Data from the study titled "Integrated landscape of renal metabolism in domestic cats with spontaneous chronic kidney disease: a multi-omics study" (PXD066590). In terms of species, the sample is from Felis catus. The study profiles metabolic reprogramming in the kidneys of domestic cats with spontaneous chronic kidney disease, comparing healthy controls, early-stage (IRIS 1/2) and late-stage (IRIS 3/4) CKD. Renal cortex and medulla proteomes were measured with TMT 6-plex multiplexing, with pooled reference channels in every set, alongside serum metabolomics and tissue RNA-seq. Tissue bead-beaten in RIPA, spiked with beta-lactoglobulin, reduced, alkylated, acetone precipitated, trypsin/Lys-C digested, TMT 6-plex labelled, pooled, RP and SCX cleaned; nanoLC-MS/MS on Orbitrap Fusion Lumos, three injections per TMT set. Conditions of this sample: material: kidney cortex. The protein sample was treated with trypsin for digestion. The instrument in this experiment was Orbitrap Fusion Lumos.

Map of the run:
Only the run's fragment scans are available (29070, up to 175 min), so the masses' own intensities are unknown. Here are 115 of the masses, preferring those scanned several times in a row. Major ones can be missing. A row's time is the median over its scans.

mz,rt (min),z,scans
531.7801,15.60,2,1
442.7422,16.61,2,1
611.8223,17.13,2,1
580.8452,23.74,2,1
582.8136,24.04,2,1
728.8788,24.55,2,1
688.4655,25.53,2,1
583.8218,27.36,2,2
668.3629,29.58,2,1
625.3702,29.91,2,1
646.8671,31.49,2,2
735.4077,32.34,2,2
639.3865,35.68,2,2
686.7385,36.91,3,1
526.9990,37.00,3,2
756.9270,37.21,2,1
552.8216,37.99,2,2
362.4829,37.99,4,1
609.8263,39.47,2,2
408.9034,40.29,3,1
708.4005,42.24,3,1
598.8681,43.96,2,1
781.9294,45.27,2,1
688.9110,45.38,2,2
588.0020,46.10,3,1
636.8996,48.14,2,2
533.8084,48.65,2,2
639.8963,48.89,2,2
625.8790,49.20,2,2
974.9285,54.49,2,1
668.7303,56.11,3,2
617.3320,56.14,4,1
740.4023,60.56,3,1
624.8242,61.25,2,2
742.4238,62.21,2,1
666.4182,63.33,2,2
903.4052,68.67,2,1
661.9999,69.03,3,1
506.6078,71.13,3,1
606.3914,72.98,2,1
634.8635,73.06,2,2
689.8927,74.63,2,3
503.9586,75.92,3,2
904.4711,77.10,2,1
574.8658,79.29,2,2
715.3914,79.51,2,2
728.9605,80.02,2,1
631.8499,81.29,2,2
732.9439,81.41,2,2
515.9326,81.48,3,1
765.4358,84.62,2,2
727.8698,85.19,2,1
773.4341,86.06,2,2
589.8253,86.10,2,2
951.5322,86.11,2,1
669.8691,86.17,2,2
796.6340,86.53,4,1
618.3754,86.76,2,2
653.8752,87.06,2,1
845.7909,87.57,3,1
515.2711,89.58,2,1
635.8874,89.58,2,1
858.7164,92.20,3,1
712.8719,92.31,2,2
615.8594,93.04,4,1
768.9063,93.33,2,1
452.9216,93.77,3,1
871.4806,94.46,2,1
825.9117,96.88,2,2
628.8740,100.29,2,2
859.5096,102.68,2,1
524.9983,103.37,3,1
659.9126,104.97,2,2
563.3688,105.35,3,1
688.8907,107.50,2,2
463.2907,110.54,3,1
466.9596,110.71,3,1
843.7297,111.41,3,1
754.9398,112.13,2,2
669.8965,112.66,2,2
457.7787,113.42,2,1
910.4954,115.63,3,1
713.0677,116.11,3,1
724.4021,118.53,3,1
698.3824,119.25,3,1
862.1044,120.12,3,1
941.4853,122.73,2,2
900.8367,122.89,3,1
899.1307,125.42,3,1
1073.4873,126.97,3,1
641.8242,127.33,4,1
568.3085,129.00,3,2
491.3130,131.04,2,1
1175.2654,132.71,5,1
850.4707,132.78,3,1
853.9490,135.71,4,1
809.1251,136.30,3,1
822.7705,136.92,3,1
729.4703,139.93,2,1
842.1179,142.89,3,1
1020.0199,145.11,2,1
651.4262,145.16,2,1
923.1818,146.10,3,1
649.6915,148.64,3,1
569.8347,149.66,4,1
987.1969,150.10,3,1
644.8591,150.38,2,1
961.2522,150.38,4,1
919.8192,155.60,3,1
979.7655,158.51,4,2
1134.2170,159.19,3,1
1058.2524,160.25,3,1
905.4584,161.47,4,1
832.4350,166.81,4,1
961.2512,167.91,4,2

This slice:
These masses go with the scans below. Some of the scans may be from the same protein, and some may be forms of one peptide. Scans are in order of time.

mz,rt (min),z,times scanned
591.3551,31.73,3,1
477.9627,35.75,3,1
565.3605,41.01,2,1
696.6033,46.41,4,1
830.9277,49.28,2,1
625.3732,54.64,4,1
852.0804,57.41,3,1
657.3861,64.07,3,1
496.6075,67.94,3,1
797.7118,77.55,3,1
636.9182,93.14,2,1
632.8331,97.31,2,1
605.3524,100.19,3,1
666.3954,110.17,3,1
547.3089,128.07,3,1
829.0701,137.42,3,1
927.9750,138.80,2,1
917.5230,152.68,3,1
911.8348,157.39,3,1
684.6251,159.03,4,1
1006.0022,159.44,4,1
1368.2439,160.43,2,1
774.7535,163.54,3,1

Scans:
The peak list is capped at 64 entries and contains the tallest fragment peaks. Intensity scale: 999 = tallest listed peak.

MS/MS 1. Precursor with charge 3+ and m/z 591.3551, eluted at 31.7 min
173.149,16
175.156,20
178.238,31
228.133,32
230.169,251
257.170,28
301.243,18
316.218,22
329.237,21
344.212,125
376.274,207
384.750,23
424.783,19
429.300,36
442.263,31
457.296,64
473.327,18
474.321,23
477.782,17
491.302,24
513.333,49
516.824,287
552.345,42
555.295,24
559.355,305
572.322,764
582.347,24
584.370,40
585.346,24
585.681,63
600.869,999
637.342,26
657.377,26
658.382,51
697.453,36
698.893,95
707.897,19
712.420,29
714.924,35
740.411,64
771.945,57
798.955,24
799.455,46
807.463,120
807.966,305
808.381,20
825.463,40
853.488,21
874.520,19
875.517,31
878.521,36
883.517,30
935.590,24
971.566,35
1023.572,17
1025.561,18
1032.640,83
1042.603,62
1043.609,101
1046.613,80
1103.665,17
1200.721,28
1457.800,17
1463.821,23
Rank 1: [TMT6plex]-NLDPAPSK[TMT6plex]DK[TMT6plex]
Match probability: 0.99
Source protein: Major facilitator superfamily (MFS) profile domain-containing protein (SLC37A4, A0ABI7Y3C4)
Peak assignments:
376.27	y1
491.30	y2
424.78	y3(2+)
935.59	y4
1032.64	y5
516.82	y5(2+)
552.35	y6(2+)
1200.72	y7
600.87	y7(2+)
658.38	y8(2+)
714.92	y9(2+)
344.21	b1
457.30	b2
572.32	b3
740.41	b5
698.89	b9(2+)
555.30	b3-17
316.22	a1
429.30	a2
712.42	a5
585.35	prec-18(3+)
585.68	prec-17(3+)
657.38	int PSK[TMT6plex]D
825.46	int PAPSK[TMT6plex]D
230.17	whole tag

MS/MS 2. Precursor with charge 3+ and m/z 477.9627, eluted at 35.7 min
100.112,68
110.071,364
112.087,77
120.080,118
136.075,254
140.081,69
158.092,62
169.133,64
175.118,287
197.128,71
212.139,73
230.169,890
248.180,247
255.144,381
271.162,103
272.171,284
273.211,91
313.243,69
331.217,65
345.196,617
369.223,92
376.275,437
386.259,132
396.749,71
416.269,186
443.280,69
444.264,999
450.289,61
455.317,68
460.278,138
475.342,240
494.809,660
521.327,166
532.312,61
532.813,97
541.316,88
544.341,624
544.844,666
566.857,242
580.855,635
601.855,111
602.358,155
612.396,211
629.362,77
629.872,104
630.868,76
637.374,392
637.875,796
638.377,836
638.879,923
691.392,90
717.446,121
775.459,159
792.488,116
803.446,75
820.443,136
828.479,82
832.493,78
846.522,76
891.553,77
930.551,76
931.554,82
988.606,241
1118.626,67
Rank 1: [TMT6plex]-DVPVYK[TMT6plex]PR
Match probability: 0.99
Source protein: Choline dehydrogenase (CHDH, A0ABI7ZAN6)
Peak assignments:
175.12	y1
272.17	y2
792.49	y4
396.75	y4(2+)
891.55	y5
988.61	y6
494.81	y6(2+)
544.34	y7(2+)
345.20	b1
444.26	b2
541.32	b3
803.45	b5
580.86	b6(2+)
158.09	y1-17
255.14	y2-17
612.40	y3-17
775.46	y4-17
416.27	a2
717.45	int PVYK[TMT6plex]
112.09	immonium R-17
136.08	immonium Y
230.17	whole tag
544.84	y7(2+) iso1

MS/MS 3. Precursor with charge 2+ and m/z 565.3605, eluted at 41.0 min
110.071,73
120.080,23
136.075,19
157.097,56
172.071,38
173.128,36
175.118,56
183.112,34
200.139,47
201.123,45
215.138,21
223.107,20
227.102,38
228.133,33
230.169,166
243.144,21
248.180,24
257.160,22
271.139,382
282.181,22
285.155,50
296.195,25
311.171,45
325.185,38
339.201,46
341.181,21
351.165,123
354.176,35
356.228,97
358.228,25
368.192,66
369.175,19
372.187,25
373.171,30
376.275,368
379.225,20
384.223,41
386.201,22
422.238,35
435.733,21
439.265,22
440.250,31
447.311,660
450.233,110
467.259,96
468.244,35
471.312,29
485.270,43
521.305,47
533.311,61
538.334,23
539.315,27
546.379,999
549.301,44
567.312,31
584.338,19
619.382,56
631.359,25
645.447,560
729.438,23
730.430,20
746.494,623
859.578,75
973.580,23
Rank 1: VGNLTVVAK[TMT6plex]
Match probability: 0.99
Source protein: Aspartate aminotransferase (GOT1, A0ABI7YEG4)
Peak assignments:
376.28	y1
447.31	y2
546.38	y3
645.45	y4
746.49	y5
859.58	y6
157.10	b2
271.14	b3
384.22	b4
485.27	b5
584.34	b6
467.26	b5-18
468.24	b5-17
567.31	b6-17
243.14	a3
356.23	a4
172.07	int GN
173.13	int TV-28
183.11	int TV-18
200.14	int NL-28
201.12	int TV
215.14	int LT
228.13	int NL
285.16	int GNL
386.20	int GNLT
230.17	whole tag

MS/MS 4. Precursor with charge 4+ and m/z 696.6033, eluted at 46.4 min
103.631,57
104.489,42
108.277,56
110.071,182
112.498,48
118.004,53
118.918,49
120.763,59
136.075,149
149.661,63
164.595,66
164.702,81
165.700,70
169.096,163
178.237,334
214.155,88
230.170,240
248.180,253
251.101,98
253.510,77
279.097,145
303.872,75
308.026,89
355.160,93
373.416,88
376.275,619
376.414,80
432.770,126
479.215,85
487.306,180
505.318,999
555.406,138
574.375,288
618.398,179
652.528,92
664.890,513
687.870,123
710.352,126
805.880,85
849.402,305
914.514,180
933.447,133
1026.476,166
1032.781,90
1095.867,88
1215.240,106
Rank 1: [TMT6plex]-YDSNVSGHSSFVTSPAADNIEK[TMT6plex]
Match probability: 0.90
Source protein: OCIA domain-containing protein 1 (OCIAD1, A0ABI7W5U7)
Peak assignments:
376.28	y1
505.32	y2
618.40	y3
805.88	b13(2+)
849.40	b14(2+)
933.45	b16(2+)
1026.48	b18(2+)
487.31	y2-18
169.10	int PA
355.16	int PAAD
110.07	immonium H
136.08	immonium Y
230.17	whole tag

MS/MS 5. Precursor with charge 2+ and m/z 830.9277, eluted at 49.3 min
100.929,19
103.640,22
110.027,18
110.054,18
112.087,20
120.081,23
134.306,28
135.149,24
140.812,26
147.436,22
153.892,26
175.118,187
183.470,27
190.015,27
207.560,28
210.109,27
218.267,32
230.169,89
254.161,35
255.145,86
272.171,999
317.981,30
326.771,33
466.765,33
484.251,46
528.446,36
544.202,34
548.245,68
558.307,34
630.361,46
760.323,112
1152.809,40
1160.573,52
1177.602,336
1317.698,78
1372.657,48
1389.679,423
Rank 1: [TMT6plex]-LTADFREDPDPR
Match probability: 0.90
Source protein: Aspartate aminotransferase (GOT1, A0ABI7YEG4)
Peak assignments:
175.12	y1
272.17	y2
484.25	y4
630.36	b4
1177.60	b8
1389.68	b10
254.16	y2-18
255.15	y2-17
1160.57	b8-17
1372.66	b10-17
548.25	int DFRE
112.09	immonium R-17
120.08	immonium F
230.17	whole tag

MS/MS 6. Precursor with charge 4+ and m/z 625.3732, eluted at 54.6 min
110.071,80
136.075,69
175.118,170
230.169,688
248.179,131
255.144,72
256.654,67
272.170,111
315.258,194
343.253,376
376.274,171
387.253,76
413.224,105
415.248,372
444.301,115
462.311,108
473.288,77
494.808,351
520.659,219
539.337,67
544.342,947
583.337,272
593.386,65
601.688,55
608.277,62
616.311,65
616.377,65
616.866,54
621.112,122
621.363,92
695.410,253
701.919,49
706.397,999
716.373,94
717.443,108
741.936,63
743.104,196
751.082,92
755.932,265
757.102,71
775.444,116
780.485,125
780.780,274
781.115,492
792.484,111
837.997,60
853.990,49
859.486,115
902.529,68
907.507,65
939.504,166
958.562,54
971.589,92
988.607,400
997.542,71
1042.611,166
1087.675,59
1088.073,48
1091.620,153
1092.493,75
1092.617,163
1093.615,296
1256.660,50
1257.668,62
Relative to scan 2, this peptide measures about 1066.60 Da heavier. Recurring here: that scan's y1, y2, y4, y6, y6(2+) and y7(2+).
Rank 1: [TMT6plex]-GQPALQDK[TMT6plex]DVPVYK[TMT6plex]PR
Match probability: 0.99
Source protein: Choline dehydrogenase (CHDH, A0ABI7ZAN6)
Peak assignments:
175.12	y1
272.17	y2
792.48	y4
988.61	y6
494.81	y6(2+)
1087.68	y7
544.34	y7(2+)
780.49	y9(2+)
520.66	y9(3+)
838.00	y10(2+)
601.69	y11(3+)
958.56	y12(2+)
1042.61	y14(2+)
695.41	y14(3+)
415.25	b2
583.34	b4
939.50	b7
706.40	b9(2+)
755.93	b10(2+)
853.99	b12(2+)
743.10	b14(3+)
255.14	y2-17
971.59	y6-17
387.25	a2
621.11	prec-17(4+)
473.29	int DK[TMT6plex]
716.37	int QDK[TMT6plex]D
717.44	int PVYK[TMT6plex]
136.08	immonium Y
230.17	whole tag
621.36	prec-17(4+) iso1

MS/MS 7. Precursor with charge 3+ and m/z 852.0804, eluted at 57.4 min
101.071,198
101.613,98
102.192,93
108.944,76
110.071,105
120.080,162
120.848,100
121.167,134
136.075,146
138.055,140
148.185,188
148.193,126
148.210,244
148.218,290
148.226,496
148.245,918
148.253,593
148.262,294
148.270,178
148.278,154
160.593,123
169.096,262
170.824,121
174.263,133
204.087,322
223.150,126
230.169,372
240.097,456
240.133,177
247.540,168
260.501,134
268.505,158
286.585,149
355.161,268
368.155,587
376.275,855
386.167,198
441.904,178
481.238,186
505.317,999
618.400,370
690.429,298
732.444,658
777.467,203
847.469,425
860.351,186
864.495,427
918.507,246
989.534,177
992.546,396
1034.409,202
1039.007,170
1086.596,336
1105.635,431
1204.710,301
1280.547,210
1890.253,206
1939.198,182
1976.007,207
Against scan 4, this peptide measures about 229.16 Da lighter. The peaks in common include that scan's y1, y2 and y3.
Rank 1: YDSNVSGHSSFVTSPAADNIEK[TMT6plex]
Match probability: 0.99
Source protein: OCIA domain-containing protein 1 (OCIAD1, A0ABI7W5U7)
Peak assignments:
376.28	y1
505.32	y2
618.40	y3
732.44	y4
847.47	y5
918.51	y6
1086.60	y8
860.35	b8
1034.41	b10
1280.55	b12
240.13	int PAA
355.16	int PAAD
110.07	immonium H
120.08	immonium F
136.08	immonium Y
230.17	whole tag

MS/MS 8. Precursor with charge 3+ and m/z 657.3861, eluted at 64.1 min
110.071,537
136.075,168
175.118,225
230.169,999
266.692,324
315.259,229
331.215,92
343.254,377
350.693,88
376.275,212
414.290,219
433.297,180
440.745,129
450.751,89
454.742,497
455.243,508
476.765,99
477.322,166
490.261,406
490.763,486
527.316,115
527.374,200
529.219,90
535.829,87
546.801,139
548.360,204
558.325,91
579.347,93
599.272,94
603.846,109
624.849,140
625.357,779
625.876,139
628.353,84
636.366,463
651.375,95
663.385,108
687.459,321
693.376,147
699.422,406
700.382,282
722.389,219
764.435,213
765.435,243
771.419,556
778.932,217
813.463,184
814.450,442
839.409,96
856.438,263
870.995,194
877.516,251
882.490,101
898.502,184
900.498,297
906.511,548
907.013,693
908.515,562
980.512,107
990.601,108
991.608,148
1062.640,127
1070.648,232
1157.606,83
Rank 1: [TMT6plex]-LALGDNSPALQEK[TMT6plex]R
Match probability: 0.99
Source protein: Aspartate aminotransferase (GOT1, A0ABI7YEG4)
Peak assignments:
175.12	y1
266.69	y2(2+)
331.22	y3(2+)
1070.65	y7
535.83	y7(2+)
579.35	y8(2+)
636.37	y9(2+)
722.39	y11(2+)
778.93	y12(2+)
814.45	y13(2+)
343.25	b1
414.29	b2
527.37	b3
699.42	b5
813.46	b6
900.50	b7
527.32	y7-17(2+)
882.49	b7-18
315.26	a1
230.17	whole tag

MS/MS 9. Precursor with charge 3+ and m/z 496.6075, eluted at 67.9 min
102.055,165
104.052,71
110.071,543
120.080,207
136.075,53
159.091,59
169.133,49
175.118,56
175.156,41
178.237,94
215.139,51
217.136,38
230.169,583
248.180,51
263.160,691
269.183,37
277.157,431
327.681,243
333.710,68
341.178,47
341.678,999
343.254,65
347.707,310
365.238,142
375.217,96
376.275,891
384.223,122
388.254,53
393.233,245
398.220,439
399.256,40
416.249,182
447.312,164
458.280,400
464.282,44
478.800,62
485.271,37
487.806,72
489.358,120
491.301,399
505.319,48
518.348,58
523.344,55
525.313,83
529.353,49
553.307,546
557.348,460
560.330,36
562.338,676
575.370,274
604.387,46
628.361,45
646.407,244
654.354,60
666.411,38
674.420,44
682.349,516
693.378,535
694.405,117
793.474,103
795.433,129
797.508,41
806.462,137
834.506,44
Rank 1: [TMT6plex]-WHELMADK[TMT6plex]
Match probability: 0.99
Source protein: Acid ceramidase (ASAH1, A0ABI7WUS1)
Peak assignments:
376.28	y1
491.30	y2
562.34	y3
693.38	y4
806.46	y5
416.25	b1
553.31	b2
277.16	b2(2+)
682.35	b3
341.68	b3(2+)
795.43	b4
398.22	b4(2+)
388.25	a1
525.31	a2
654.35	a3
102.06	immonium E
104.05	immonium M
110.07	immonium H
159.09	immonium W
230.17	whole tag

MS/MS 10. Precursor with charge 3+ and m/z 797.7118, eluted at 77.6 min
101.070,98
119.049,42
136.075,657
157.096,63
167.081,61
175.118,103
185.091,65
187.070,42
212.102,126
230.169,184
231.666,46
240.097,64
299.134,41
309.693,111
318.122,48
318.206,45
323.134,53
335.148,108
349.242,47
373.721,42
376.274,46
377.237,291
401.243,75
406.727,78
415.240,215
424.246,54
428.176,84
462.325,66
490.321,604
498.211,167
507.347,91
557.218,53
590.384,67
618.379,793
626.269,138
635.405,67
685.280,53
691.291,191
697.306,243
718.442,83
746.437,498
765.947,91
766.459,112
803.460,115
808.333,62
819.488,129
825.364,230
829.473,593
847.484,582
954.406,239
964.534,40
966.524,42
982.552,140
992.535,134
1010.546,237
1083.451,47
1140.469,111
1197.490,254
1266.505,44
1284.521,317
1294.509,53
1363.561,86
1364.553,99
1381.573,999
Rank 1: [TMT6plex]-FIQQTYPSGGEEQAQYC[Carbamidomethyl]R
Match probability: 0.99
Source protein: BRO1 domain-containing protein (PDCD6IP, A0ABI7WBL9)
Peak assignments:
175.12	y1
335.15	y2
498.21	y3
626.27	y4
697.31	y5
825.36	y6
954.41	y7
1083.45	y8
1140.47	y9
1197.49	y10
1284.52	y11
1381.57	y12
691.29	y12(2+)
377.24	b1
490.32	b2
618.38	b3
746.44	b4
847.48	b5
1010.55	b6
318.12	y2-17
808.33	y6-17
1266.51	y11-18
1363.56	y12-18
1364.55	y12-17
829.47	b5-18
992.54	b6-18
349.24	a1
462.33	a2
590.38	a3
718.44	a4
819.49	a5
982.55	a6
157.10	int PS-28
167.08	int PS-18
185.09	int PS
187.07	int GE
299.13	int PSGG
428.18	int PSGGE
557.22	int PSGGEE
101.07	immonium Q
136.08	immonium Y
230.17	whole tag

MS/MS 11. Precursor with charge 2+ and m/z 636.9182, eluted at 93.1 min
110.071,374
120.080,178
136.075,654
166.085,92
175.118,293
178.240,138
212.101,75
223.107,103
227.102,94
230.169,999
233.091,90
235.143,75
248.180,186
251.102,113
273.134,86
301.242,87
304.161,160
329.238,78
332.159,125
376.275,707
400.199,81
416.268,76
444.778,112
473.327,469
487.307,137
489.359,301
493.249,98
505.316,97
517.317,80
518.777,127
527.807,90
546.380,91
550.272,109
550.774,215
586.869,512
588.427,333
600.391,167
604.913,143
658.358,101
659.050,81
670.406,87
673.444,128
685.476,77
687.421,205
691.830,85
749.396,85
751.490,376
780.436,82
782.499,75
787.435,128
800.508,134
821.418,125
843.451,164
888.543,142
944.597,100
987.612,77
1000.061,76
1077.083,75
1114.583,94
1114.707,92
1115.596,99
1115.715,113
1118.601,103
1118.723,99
Rank 1: [TMT6plex]-VSAISLPK[TMT6plex]
Match probability: 0.99
Source protein: trypsin (LOC101085453, A0ABI7Z157)
Peak assignments:
376.28	y1
473.33	y2
673.44	y4
944.60	y7
329.24	b1
416.27	b2
487.31	b3
600.39	b4
687.42	b5
800.51	b6
782.50	b6-18
301.24	a1
230.17	whole tag

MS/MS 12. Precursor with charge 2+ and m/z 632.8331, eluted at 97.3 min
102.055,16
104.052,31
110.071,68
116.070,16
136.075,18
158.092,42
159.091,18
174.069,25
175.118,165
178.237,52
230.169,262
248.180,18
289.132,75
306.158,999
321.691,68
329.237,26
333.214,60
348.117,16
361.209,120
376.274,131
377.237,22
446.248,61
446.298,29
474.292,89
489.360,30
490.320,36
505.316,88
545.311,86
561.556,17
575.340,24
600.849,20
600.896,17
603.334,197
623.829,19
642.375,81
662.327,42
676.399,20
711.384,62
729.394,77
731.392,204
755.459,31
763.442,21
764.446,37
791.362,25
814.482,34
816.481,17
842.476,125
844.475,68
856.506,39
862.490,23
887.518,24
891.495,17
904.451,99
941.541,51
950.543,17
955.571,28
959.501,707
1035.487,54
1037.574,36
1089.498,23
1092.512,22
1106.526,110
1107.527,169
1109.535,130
Rank 1: [TMT6plex]-MLEQLDMR
Match probability: 0.99
Source protein: RNA helicase (DDX39B, A0ABI7Z9L1)
Peak assignments:
175.12	y1
306.16	y2
662.33	y5
791.36	y6
904.45	y7
361.21	b1
474.29	b2
603.33	b3
731.39	b4
844.48	b5
959.50	b6
158.09	y1-17
289.13	y2-17
333.21	a1
446.30	a2
575.34	a3
816.48	a5
623.83	prec-18(2+)
102.06	immonium E
104.05	immonium M
230.17	whole tag

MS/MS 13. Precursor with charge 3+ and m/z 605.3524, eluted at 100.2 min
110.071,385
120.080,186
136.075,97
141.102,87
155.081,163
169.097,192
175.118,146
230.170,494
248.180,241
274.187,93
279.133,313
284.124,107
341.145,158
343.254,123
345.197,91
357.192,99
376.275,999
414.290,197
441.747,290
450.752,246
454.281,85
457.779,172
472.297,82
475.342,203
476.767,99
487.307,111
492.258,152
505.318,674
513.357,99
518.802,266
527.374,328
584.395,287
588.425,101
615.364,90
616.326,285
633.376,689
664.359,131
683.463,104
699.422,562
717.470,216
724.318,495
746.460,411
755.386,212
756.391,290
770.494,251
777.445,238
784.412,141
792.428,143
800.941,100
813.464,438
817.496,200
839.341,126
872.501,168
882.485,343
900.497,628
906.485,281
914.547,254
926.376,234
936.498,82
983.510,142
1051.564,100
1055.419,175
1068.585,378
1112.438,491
Compared with scan 8, this peptide measures about 156.10 Da lighter. The peaks in common include that scan's b1, b2, b3, b5, b6 and b7. Moved by the same mass, divided by the ion's charge: scan 8's y7 to 914.55 (y6 here), y7(2+) to 457.78 (y6(2+) here).
Rank 1: [TMT6plex]-LALGDNSPALQEK[TMT6plex]
Match probability: 0.99
Source protein: Aspartate aminotransferase (GOT1, A0ABI7YEG4)
Peak assignments:
376.28	y1
505.32	y2
633.38	y3
746.46	y4
817.50	y5
914.55	y6
457.78	y6(2+)
343.25	b1
414.29	b2
527.37	b3
584.40	b4
699.42	b5
813.46	b6
900.50	b7
1068.59	b9
487.31	y2-18
615.36	y3-18
882.49	b7-18
1051.56	b9-17
872.50	a7
141.10	int PA-28
169.10	int PA
230.17	whole tag

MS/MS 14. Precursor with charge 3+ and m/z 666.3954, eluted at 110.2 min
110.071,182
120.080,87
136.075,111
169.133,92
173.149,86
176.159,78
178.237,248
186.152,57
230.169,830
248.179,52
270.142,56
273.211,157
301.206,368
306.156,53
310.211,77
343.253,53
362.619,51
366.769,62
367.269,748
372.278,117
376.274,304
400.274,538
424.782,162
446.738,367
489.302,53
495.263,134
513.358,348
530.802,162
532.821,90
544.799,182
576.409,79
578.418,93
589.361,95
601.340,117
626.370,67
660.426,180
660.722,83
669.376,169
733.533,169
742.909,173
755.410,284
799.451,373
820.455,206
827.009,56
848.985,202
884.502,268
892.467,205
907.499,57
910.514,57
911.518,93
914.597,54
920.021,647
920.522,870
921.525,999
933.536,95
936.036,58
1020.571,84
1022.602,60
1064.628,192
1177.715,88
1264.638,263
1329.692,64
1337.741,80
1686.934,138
Rank 1: [TMT6plex]-AVLFC[Carbamidomethyl]LSEDK[TMT6plex]K[TMT6plex]
Match probability: 0.99
Source protein: ADF-H domain-containing protein (MANF, A0ABI7ZQ15)
Peak assignments:
376.27	y1
733.53	y2
367.27	y2(2+)
424.78	y3(2+)
489.30	y4(2+)
1064.63	y5
532.82	y5(2+)
1177.72	y6
589.36	y6(2+)
1337.74	y7
669.38	y7(2+)
742.91	y8(2+)
799.45	y9(2+)
848.99	y10(2+)
301.21	b1
400.27	b2
513.36	b3
660.43	b4
820.46	b5
933.54	b6
1020.57	b7
1264.64	b9
273.21	a1
372.28	a2
660.72	prec-17(3+)
120.08	immonium F
230.17	whole tag

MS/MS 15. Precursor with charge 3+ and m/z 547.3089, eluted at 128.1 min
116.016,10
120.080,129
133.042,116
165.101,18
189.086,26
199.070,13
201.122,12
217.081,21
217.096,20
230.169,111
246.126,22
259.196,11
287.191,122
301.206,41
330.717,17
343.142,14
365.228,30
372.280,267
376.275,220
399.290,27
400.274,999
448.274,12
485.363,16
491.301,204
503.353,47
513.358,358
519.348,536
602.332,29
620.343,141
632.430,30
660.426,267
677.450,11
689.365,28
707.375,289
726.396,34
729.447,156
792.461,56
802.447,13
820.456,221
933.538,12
Relative to scan 14, the neutral mass is about 357.26 Da lighter. The peaks in common include scan 14's b1, b2, b3, b4, b5, b6 and y1. Shifted by that mass: that scan's y5 to 707.38 (y4 here).
Rank 1: [TMT6plex]-AVLFC[Carbamidomethyl]LSEDK[TMT6plex]
Match probability: 0.99
Source protein: ADF-H domain-containing protein (MANF, A0ABI7ZQ15)
Peak assignments:
376.28	y1
491.30	y2
620.34	y3
707.38	y4
301.21	b1
400.27	b2
513.36	b3
660.43	b4
820.46	b5
933.54	b6
602.33	y3-18
689.37	y4-18
802.45	b5-18
372.28	a2
485.36	a3
632.43	a4
792.46	a5
189.09	int SE-28
199.07	int SE-18
201.12	int LS
217.08	int SE
120.08	immonium F
133.04	immonium C(cam)
230.17	whole tag

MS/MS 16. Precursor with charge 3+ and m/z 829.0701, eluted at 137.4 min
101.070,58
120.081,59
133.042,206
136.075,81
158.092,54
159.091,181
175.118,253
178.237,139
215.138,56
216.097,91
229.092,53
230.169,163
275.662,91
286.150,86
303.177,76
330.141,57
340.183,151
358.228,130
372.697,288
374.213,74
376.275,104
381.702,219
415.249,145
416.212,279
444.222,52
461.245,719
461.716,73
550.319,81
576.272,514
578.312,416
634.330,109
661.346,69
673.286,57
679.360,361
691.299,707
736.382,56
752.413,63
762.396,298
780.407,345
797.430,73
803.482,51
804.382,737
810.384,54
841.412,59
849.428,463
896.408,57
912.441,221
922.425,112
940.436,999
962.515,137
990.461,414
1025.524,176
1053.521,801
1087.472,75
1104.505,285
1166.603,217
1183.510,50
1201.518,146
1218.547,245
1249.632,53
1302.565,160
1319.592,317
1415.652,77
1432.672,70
Rank 1: [TMT6plex]-QGYTTC[Carbamidomethyl]LLTNNWLDDSAQR
Match probability: 0.99
Source protein: AB hydrolase-1 domain-containing protein (EPHX2, A0ABI7ZL20)
Peak assignments:
175.12	y1
303.18	y2
374.21	y3
461.25	y4
576.27	y5
691.30	y6
804.38	y7
990.46	y8
1104.51	y9
1218.55	y10
1319.59	y11
1432.67	y12
358.23	b1
415.25	b2
578.31	b3
679.36	b4
780.41	b5
940.44	b6
1053.52	b7
1166.60	b8
158.09	y1-17
286.15	y2-17
444.22	y4-17
673.29	y6-18
1087.47	y9-17
1201.52	y10-17
1302.57	y11-17
1415.65	y12-17
661.35	b4-18
762.40	b5-18
922.43	b6-18
1249.63	b9-18
550.32	a3
752.41	a5
912.44	a6
1025.52	a7
215.14	int LT
216.10	int TN
229.09	int NN
330.14	int TNN
101.07	immonium Q
133.04	immonium C(cam)
136.08	immonium Y
159.09	immonium W
230.17	whole tag

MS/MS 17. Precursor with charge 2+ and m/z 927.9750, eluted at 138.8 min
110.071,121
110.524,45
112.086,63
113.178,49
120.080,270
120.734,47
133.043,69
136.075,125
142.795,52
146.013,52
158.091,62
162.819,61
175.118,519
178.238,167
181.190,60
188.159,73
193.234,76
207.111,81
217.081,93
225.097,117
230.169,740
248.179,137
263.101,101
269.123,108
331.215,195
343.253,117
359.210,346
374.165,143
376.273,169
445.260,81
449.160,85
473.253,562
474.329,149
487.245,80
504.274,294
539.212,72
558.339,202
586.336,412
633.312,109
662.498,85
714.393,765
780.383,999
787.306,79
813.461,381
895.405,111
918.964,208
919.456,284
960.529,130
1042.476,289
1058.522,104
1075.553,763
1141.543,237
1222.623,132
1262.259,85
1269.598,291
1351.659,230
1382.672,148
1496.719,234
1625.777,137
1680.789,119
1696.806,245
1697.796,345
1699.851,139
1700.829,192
Rank 1: [TMT6plex]-ENIQVFDFELSER
Match probability: 0.99
Source protein: NADP-dependent oxidoreductase domain-containing protein (A0ABI7XRY6)
Peak assignments:
175.12	y1
504.27	y4
633.31	y5
780.38	y6
895.41	y7
1042.48	y8
1141.54	y9
1269.60	y10
1382.67	y11
1496.72	y12
359.21	b1
473.25	b2
586.34	b3
714.39	b4
813.46	b5
960.53	b6
1075.55	b7
1222.62	b8
1351.66	b9
158.09	y1-17
374.17	y3-17
487.25	y4-17
1058.52	b7-17
331.22	a1
445.26	a2
558.34	a3
918.96	prec-18(2+)
919.46	prec-17(2+)
217.08	int SE
263.10	int FD
539.21	int FDFE
112.09	immonium R-17
120.08	immonium F
230.17	whole tag

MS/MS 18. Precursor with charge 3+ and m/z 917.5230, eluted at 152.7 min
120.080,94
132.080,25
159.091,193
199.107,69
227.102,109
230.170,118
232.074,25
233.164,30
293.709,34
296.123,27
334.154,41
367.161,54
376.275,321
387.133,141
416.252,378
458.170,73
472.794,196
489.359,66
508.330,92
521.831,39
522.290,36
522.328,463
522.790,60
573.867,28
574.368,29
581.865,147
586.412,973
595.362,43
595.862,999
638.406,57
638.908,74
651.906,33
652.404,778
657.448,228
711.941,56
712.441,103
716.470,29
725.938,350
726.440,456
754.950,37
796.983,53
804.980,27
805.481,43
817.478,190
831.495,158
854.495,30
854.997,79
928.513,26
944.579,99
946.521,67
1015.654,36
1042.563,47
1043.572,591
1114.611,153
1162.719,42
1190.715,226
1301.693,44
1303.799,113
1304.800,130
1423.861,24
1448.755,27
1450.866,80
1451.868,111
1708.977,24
Rank 1: [TMT6plex]-K[TMT6plex]EDLVFIFWAPEC[Carbamidomethyl]APLK[TMT6plex]
Match probability: 0.99
Source protein: ADF-H domain-containing protein (MANF, A0ABI7ZQ15)
Peak assignments:
376.28	y1
489.36	y2
586.41	y3
293.71	y3(2+)
657.45	y4
817.48	y5
946.52	y6
1043.57	y7
522.29	y7(2+)
1114.61	y8
716.47	b2
831.50	b3
416.25	b3(2+)
944.58	b4
472.79	b4(2+)
522.33	b5(2+)
1190.72	b6
595.86	b6(2+)
1303.80	b7
652.40	b7(2+)
1450.87	b8
725.94	b8(2+)
854.50	b10(2+)
928.51	y6-18
1162.72	a6
199.11	int PE-28
227.10	int PE
232.07	int C[Carbamidomethyl]A
334.15	int FW
387.13	int PEC[Carbamidomethyl]
458.17	int APEC[Carbamidomethyl]
120.08	immonium F
159.09	immonium W
230.17	whole tag
726.44	b8(2+) iso1
1304.80	b7 iso1
1451.87	b8 iso1

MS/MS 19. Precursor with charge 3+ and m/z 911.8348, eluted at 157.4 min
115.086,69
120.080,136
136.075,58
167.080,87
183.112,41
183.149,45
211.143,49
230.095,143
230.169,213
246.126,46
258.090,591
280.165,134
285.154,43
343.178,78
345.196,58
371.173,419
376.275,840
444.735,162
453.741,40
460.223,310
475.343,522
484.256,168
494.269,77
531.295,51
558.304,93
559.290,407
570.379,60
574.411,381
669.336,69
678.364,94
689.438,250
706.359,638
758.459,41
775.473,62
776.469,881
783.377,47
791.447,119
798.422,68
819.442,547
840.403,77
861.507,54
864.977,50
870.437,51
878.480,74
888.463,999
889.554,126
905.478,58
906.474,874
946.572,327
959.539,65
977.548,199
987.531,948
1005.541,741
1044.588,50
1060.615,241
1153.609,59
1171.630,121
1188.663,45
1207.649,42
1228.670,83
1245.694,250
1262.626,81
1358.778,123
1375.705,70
Rank 1: [TMT6plex]-DDVFLSVPC[Carbamidomethyl]ILGQNGISDVVK[TMT6plex]
Match probability: 0.99
Source protein: L-lactate dehydrogenase (LDHA, A0ABI7YCM0)
Peak assignments:
376.28	y1
475.34	y2
574.41	y3
689.44	y4
776.47	y5
889.55	y6
946.57	y7
1060.62	y8
1245.69	y10
1358.78	y11
864.98	y14(2+)
345.20	b1
460.22	b2
559.29	b3
706.36	b4
819.44	b5
906.47	b6
1005.54	b7
1262.63	b9
1375.71	b10
758.46	y5-18
1228.67	y10-17
888.46	b6-18
987.53	b7-18
531.30	a3
678.36	a4
791.45	a5
878.48	a6
977.55	a7
230.10	int PC[Carbamidomethyl]-28
258.09	int PC[Carbamidomethyl]
285.15	int NGI
371.17	int PC[Carbamidomethyl]I
484.26	int PC[Carbamidomethyl]IL
669.34	int PC[Carbamidomethyl]ILGQ
120.08	immonium F
230.17	whole tag

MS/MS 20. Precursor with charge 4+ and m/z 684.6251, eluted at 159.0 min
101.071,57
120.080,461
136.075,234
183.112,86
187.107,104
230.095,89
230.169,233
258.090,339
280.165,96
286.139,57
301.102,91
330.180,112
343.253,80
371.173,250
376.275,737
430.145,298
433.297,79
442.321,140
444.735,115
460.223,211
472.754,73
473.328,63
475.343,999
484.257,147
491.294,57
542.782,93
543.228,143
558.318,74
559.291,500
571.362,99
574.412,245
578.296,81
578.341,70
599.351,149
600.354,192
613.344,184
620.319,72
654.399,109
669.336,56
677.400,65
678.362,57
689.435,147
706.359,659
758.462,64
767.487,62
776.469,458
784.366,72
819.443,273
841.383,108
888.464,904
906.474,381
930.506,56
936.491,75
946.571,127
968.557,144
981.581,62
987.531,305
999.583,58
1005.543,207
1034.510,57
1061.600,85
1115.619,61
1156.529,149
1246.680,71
Rank 1: [TMT6plex]-DDVFLSVPC[Carbamidomethyl]ILGQN[Deamidated]GISDVVK[TMT6plex] at M+1
Match probability: 0.90
Source protein: L-lactate dehydrogenase (LDHA, A0ABI7YCM0)
Peak assignments:
376.28	y1
475.34	y2
574.41	y3
689.44	y4
776.47	y5
946.57	y7
1061.60	y8
1246.68	y10
460.22	b2
559.29	b3
706.36	b4
819.44	b5
906.47	b6
1005.54	b7
758.46	y5-18
888.46	b6-18
987.53	b7-18
678.36	a4
187.11	int SV
230.10	int PC[Carbamidomethyl]-28
258.09	int PC[Carbamidomethyl]
286.14	int N[Deamidated]GI
371.17	int PC[Carbamidomethyl]I
484.26	int PC[Carbamidomethyl]IL
669.34	int PC[Carbamidomethyl]ILGQ
101.07	immonium Q
120.08	immonium F
230.17	whole tag

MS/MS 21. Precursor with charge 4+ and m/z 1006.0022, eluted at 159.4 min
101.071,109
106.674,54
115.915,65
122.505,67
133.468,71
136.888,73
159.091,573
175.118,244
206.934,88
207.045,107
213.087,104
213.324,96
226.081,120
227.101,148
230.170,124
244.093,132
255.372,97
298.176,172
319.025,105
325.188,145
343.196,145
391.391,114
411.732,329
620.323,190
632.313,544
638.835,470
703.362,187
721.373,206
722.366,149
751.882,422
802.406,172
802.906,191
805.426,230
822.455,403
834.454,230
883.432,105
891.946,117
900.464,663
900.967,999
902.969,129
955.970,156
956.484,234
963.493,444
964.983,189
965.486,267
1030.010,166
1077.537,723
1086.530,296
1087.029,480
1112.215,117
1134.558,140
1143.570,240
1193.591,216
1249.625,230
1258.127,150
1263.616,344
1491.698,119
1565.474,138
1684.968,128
Rank 1: [TMT6plex]-DFQTLENWMLQTLNEEPVTPEPEVEPPRAPER
Match probability: 0.99
Source protein: protein disulfide-isomerase (TXNDC5, A0ABI7XHH0)
Peak assignments:
175.12	y1
822.46	y7
411.73	y7(2+)
638.84	y11(2+)
703.36	y12(2+)
751.88	y13(2+)
802.41	y14(2+)
900.46	y16(2+)
964.98	y17(2+)
1086.53	y19(2+)
1193.59	y21(2+)
1134.56	y29(3+)
620.32	b3
721.37	b4
834.45	b5
963.49	b6
1077.54	b7
1263.62	b8
805.43	y7-17
891.95	y16-17(2+)
226.08	int EN-18
227.10	int EP
244.09	int EN
298.18	int PVT
325.19	int QTL-18
343.20	int QTL
101.07	immonium Q
159.09	immonium W
230.17	whole tag
802.91	y14(2+) iso1
900.97	y16(2+) iso1
965.49	y17(2+) iso1
1087.03	y19(2+) iso1

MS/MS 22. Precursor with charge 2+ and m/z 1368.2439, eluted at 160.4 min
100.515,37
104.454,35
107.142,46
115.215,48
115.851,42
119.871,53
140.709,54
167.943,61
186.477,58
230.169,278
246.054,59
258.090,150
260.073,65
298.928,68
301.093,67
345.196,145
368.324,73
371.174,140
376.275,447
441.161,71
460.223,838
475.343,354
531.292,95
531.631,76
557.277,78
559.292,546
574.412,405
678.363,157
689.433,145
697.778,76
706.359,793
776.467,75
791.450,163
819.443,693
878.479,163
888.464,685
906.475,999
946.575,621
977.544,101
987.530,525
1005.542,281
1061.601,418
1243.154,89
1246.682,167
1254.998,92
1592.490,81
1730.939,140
Rank 1: [TMT6plex]-DDVFLSVPC[Carbamidomethyl]ILGQN[Deamidated]GISDVVK[TMT6plex] at M+1
Match probability: 0.90
Source protein: L-lactate dehydrogenase (LDHA, A0ABI7YCM0)
Peak assignments:
376.28	y1
475.34	y2
574.41	y3
689.43	y4
776.47	y5
946.58	y7
1061.60	y8
1246.68	y10
345.20	b1
460.22	b2
559.29	b3
706.36	b4
819.44	b5
906.48	b6
1005.54	b7
888.46	b6-18
987.53	b7-18
531.29	a3
678.36	a4
791.45	a5
878.48	a6
977.54	a7
258.09	int PC[Carbamidomethyl]
371.17	int PC[Carbamidomethyl]I
230.17	whole tag

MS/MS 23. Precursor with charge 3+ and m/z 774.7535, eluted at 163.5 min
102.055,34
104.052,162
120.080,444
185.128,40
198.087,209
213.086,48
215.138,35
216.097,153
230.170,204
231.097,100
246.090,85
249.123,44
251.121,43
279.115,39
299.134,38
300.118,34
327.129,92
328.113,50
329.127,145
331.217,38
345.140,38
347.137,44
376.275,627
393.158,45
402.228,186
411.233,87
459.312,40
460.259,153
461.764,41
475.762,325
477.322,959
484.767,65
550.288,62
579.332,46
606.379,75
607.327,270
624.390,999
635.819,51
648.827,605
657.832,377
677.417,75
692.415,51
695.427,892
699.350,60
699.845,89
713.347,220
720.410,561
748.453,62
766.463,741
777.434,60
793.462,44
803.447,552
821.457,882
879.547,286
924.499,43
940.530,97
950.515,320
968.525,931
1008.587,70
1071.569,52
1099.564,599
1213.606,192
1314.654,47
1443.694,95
Rank 1: [TMT6plex]-TEFLTFMNTELAAFTK[TMT6plex]
Match probability: 0.99
Source protein: Protein S100 (S100A11, A0ABI7ZF55)
Peak assignments:
376.28	y1
477.32	y2
624.39	y3
695.43	y4
766.46	y5
879.55	y6
1008.59	y7
331.22	b1
460.26	b2
607.33	b3
720.41	b4
821.46	b5
968.53	b6
1099.56	b7
1213.61	b8
1314.65	b9
1443.69	b10
459.31	y2-18
606.38	y3-18
677.42	y4-18
748.45	y5-18
803.45	b5-18
950.52	b6-18
579.33	a3
692.42	a4
793.46	a5
940.53	a6
1071.57	a7
185.13	int LA
198.09	int NT-18
213.09	int TE-18
215.14	int LT
216.10	int NT
231.10	int TE
246.09	int MN
249.12	int TF
251.12	int FM-28
279.12	int FM
327.13	int NTE-18
329.13	int MNT-18
345.14	int NTE
347.14	int MNT
393.16	int FMN
102.06	immonium E
104.05	immonium M
120.08	immonium F
230.17	whole tag

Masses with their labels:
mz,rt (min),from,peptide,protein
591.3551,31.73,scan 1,[TMT6plex]-NLDPAPSK[TMT6plex]DK[TMT6plex],SLC37A4
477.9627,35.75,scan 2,[TMT6plex]-DVPVYK[TMT6plex]PR,CHDH
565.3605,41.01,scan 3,VGNLTVVAK[TMT6plex],GOT1
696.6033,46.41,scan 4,[TMT6plex]-YDSNVSGHSSFVTSPAADNIEK[TMT6plex],OCIAD1
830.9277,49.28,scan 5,[TMT6plex]-LTADFREDPDPR,GOT1
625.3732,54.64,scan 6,[TMT6plex]-GQPALQDK[TMT6plex]DVPVYK[TMT6plex]PR,CHDH
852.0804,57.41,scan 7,YDSNVSGHSSFVTSPAADNIEK[TMT6plex],OCIAD1
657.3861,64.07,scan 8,[TMT6plex]-LALGDNSPALQEK[TMT6plex]R,GOT1
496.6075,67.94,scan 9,[TMT6plex]-WHELMADK[TMT6plex],ASAH1
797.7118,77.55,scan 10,[TMT6plex]-FIQQTYPSGGEEQAQYC[Carbamidomethyl]R,PDCD6IP
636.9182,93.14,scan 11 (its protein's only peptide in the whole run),[TMT6plex]-VSAISLPK[TMT6plex],trypsin (A0ABI7Z157) (rests on one peptide)
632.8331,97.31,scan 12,[TMT6plex]-MLEQLDMR,DDX39B
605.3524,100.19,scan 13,[TMT6plex]-LALGDNSPALQEK[TMT6plex],GOT1
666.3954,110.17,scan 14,[TMT6plex]-AVLFC[Carbamidomethyl]LSEDK[TMT6plex]K[TMT6plex],MANF
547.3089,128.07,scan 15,[TMT6plex]-AVLFC[Carbamidomethyl]LSEDK[TMT6plex],MANF
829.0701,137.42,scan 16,[TMT6plex]-QGYTTC[Carbamidomethyl]LLTNNWLDDSAQR,EPHX2
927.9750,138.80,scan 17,[TMT6plex]-ENIQVFDFELSER,NADP-dependent oxidoreductase domain-containing protein (A0ABI7XRY6)
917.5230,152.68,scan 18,[TMT6plex]-K[TMT6plex]EDLVFIFWAPEC[Carbamidomethyl]APLK[TMT6plex],MANF
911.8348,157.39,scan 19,[TMT6plex]-DDVFLSVPC[Carbamidomethyl]ILGQNGISDVVK[TMT6plex],LDHA
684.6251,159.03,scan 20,[TMT6plex]-DDVFLSVPC[Carbamidomethyl]ILGQN[Deamidated]GISDVVK[TMT6plex] at M+1,LDHA
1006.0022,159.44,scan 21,[TMT6plex]-DFQTLENWMLQTLNEEPVTPEPEVEPPRAPER,TXNDC5
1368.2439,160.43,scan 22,[TMT6plex]-DDVFLSVPC[Carbamidomethyl]ILGQN[Deamidated]GISDVVK[TMT6plex] at M+1,LDHA
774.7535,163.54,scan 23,[TMT6plex]-TEFLTFMNTELAAFTK[TMT6plex],S100A11

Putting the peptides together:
- Scans 2 and 6: 2 peptides of Choline dehydrogenase (CHDH, A0ABI7ZAN6). These scans cover residues 603-618 of its 624 residues.
- Scans 3, 5, 8 and 13: 4 peptides of Aspartate aminotransferase (GOT1, A0ABI7YEG4). These scans cover residues 21-32, 87-100 and 268-276 of its 413 residues.
- Scans 14, 15 and 18: 3 peptides of ADF-H domain-containing protein (MANF, A0ABI7ZQ15). These scans cover residues 79-89 and 140-156 of its 210 residues.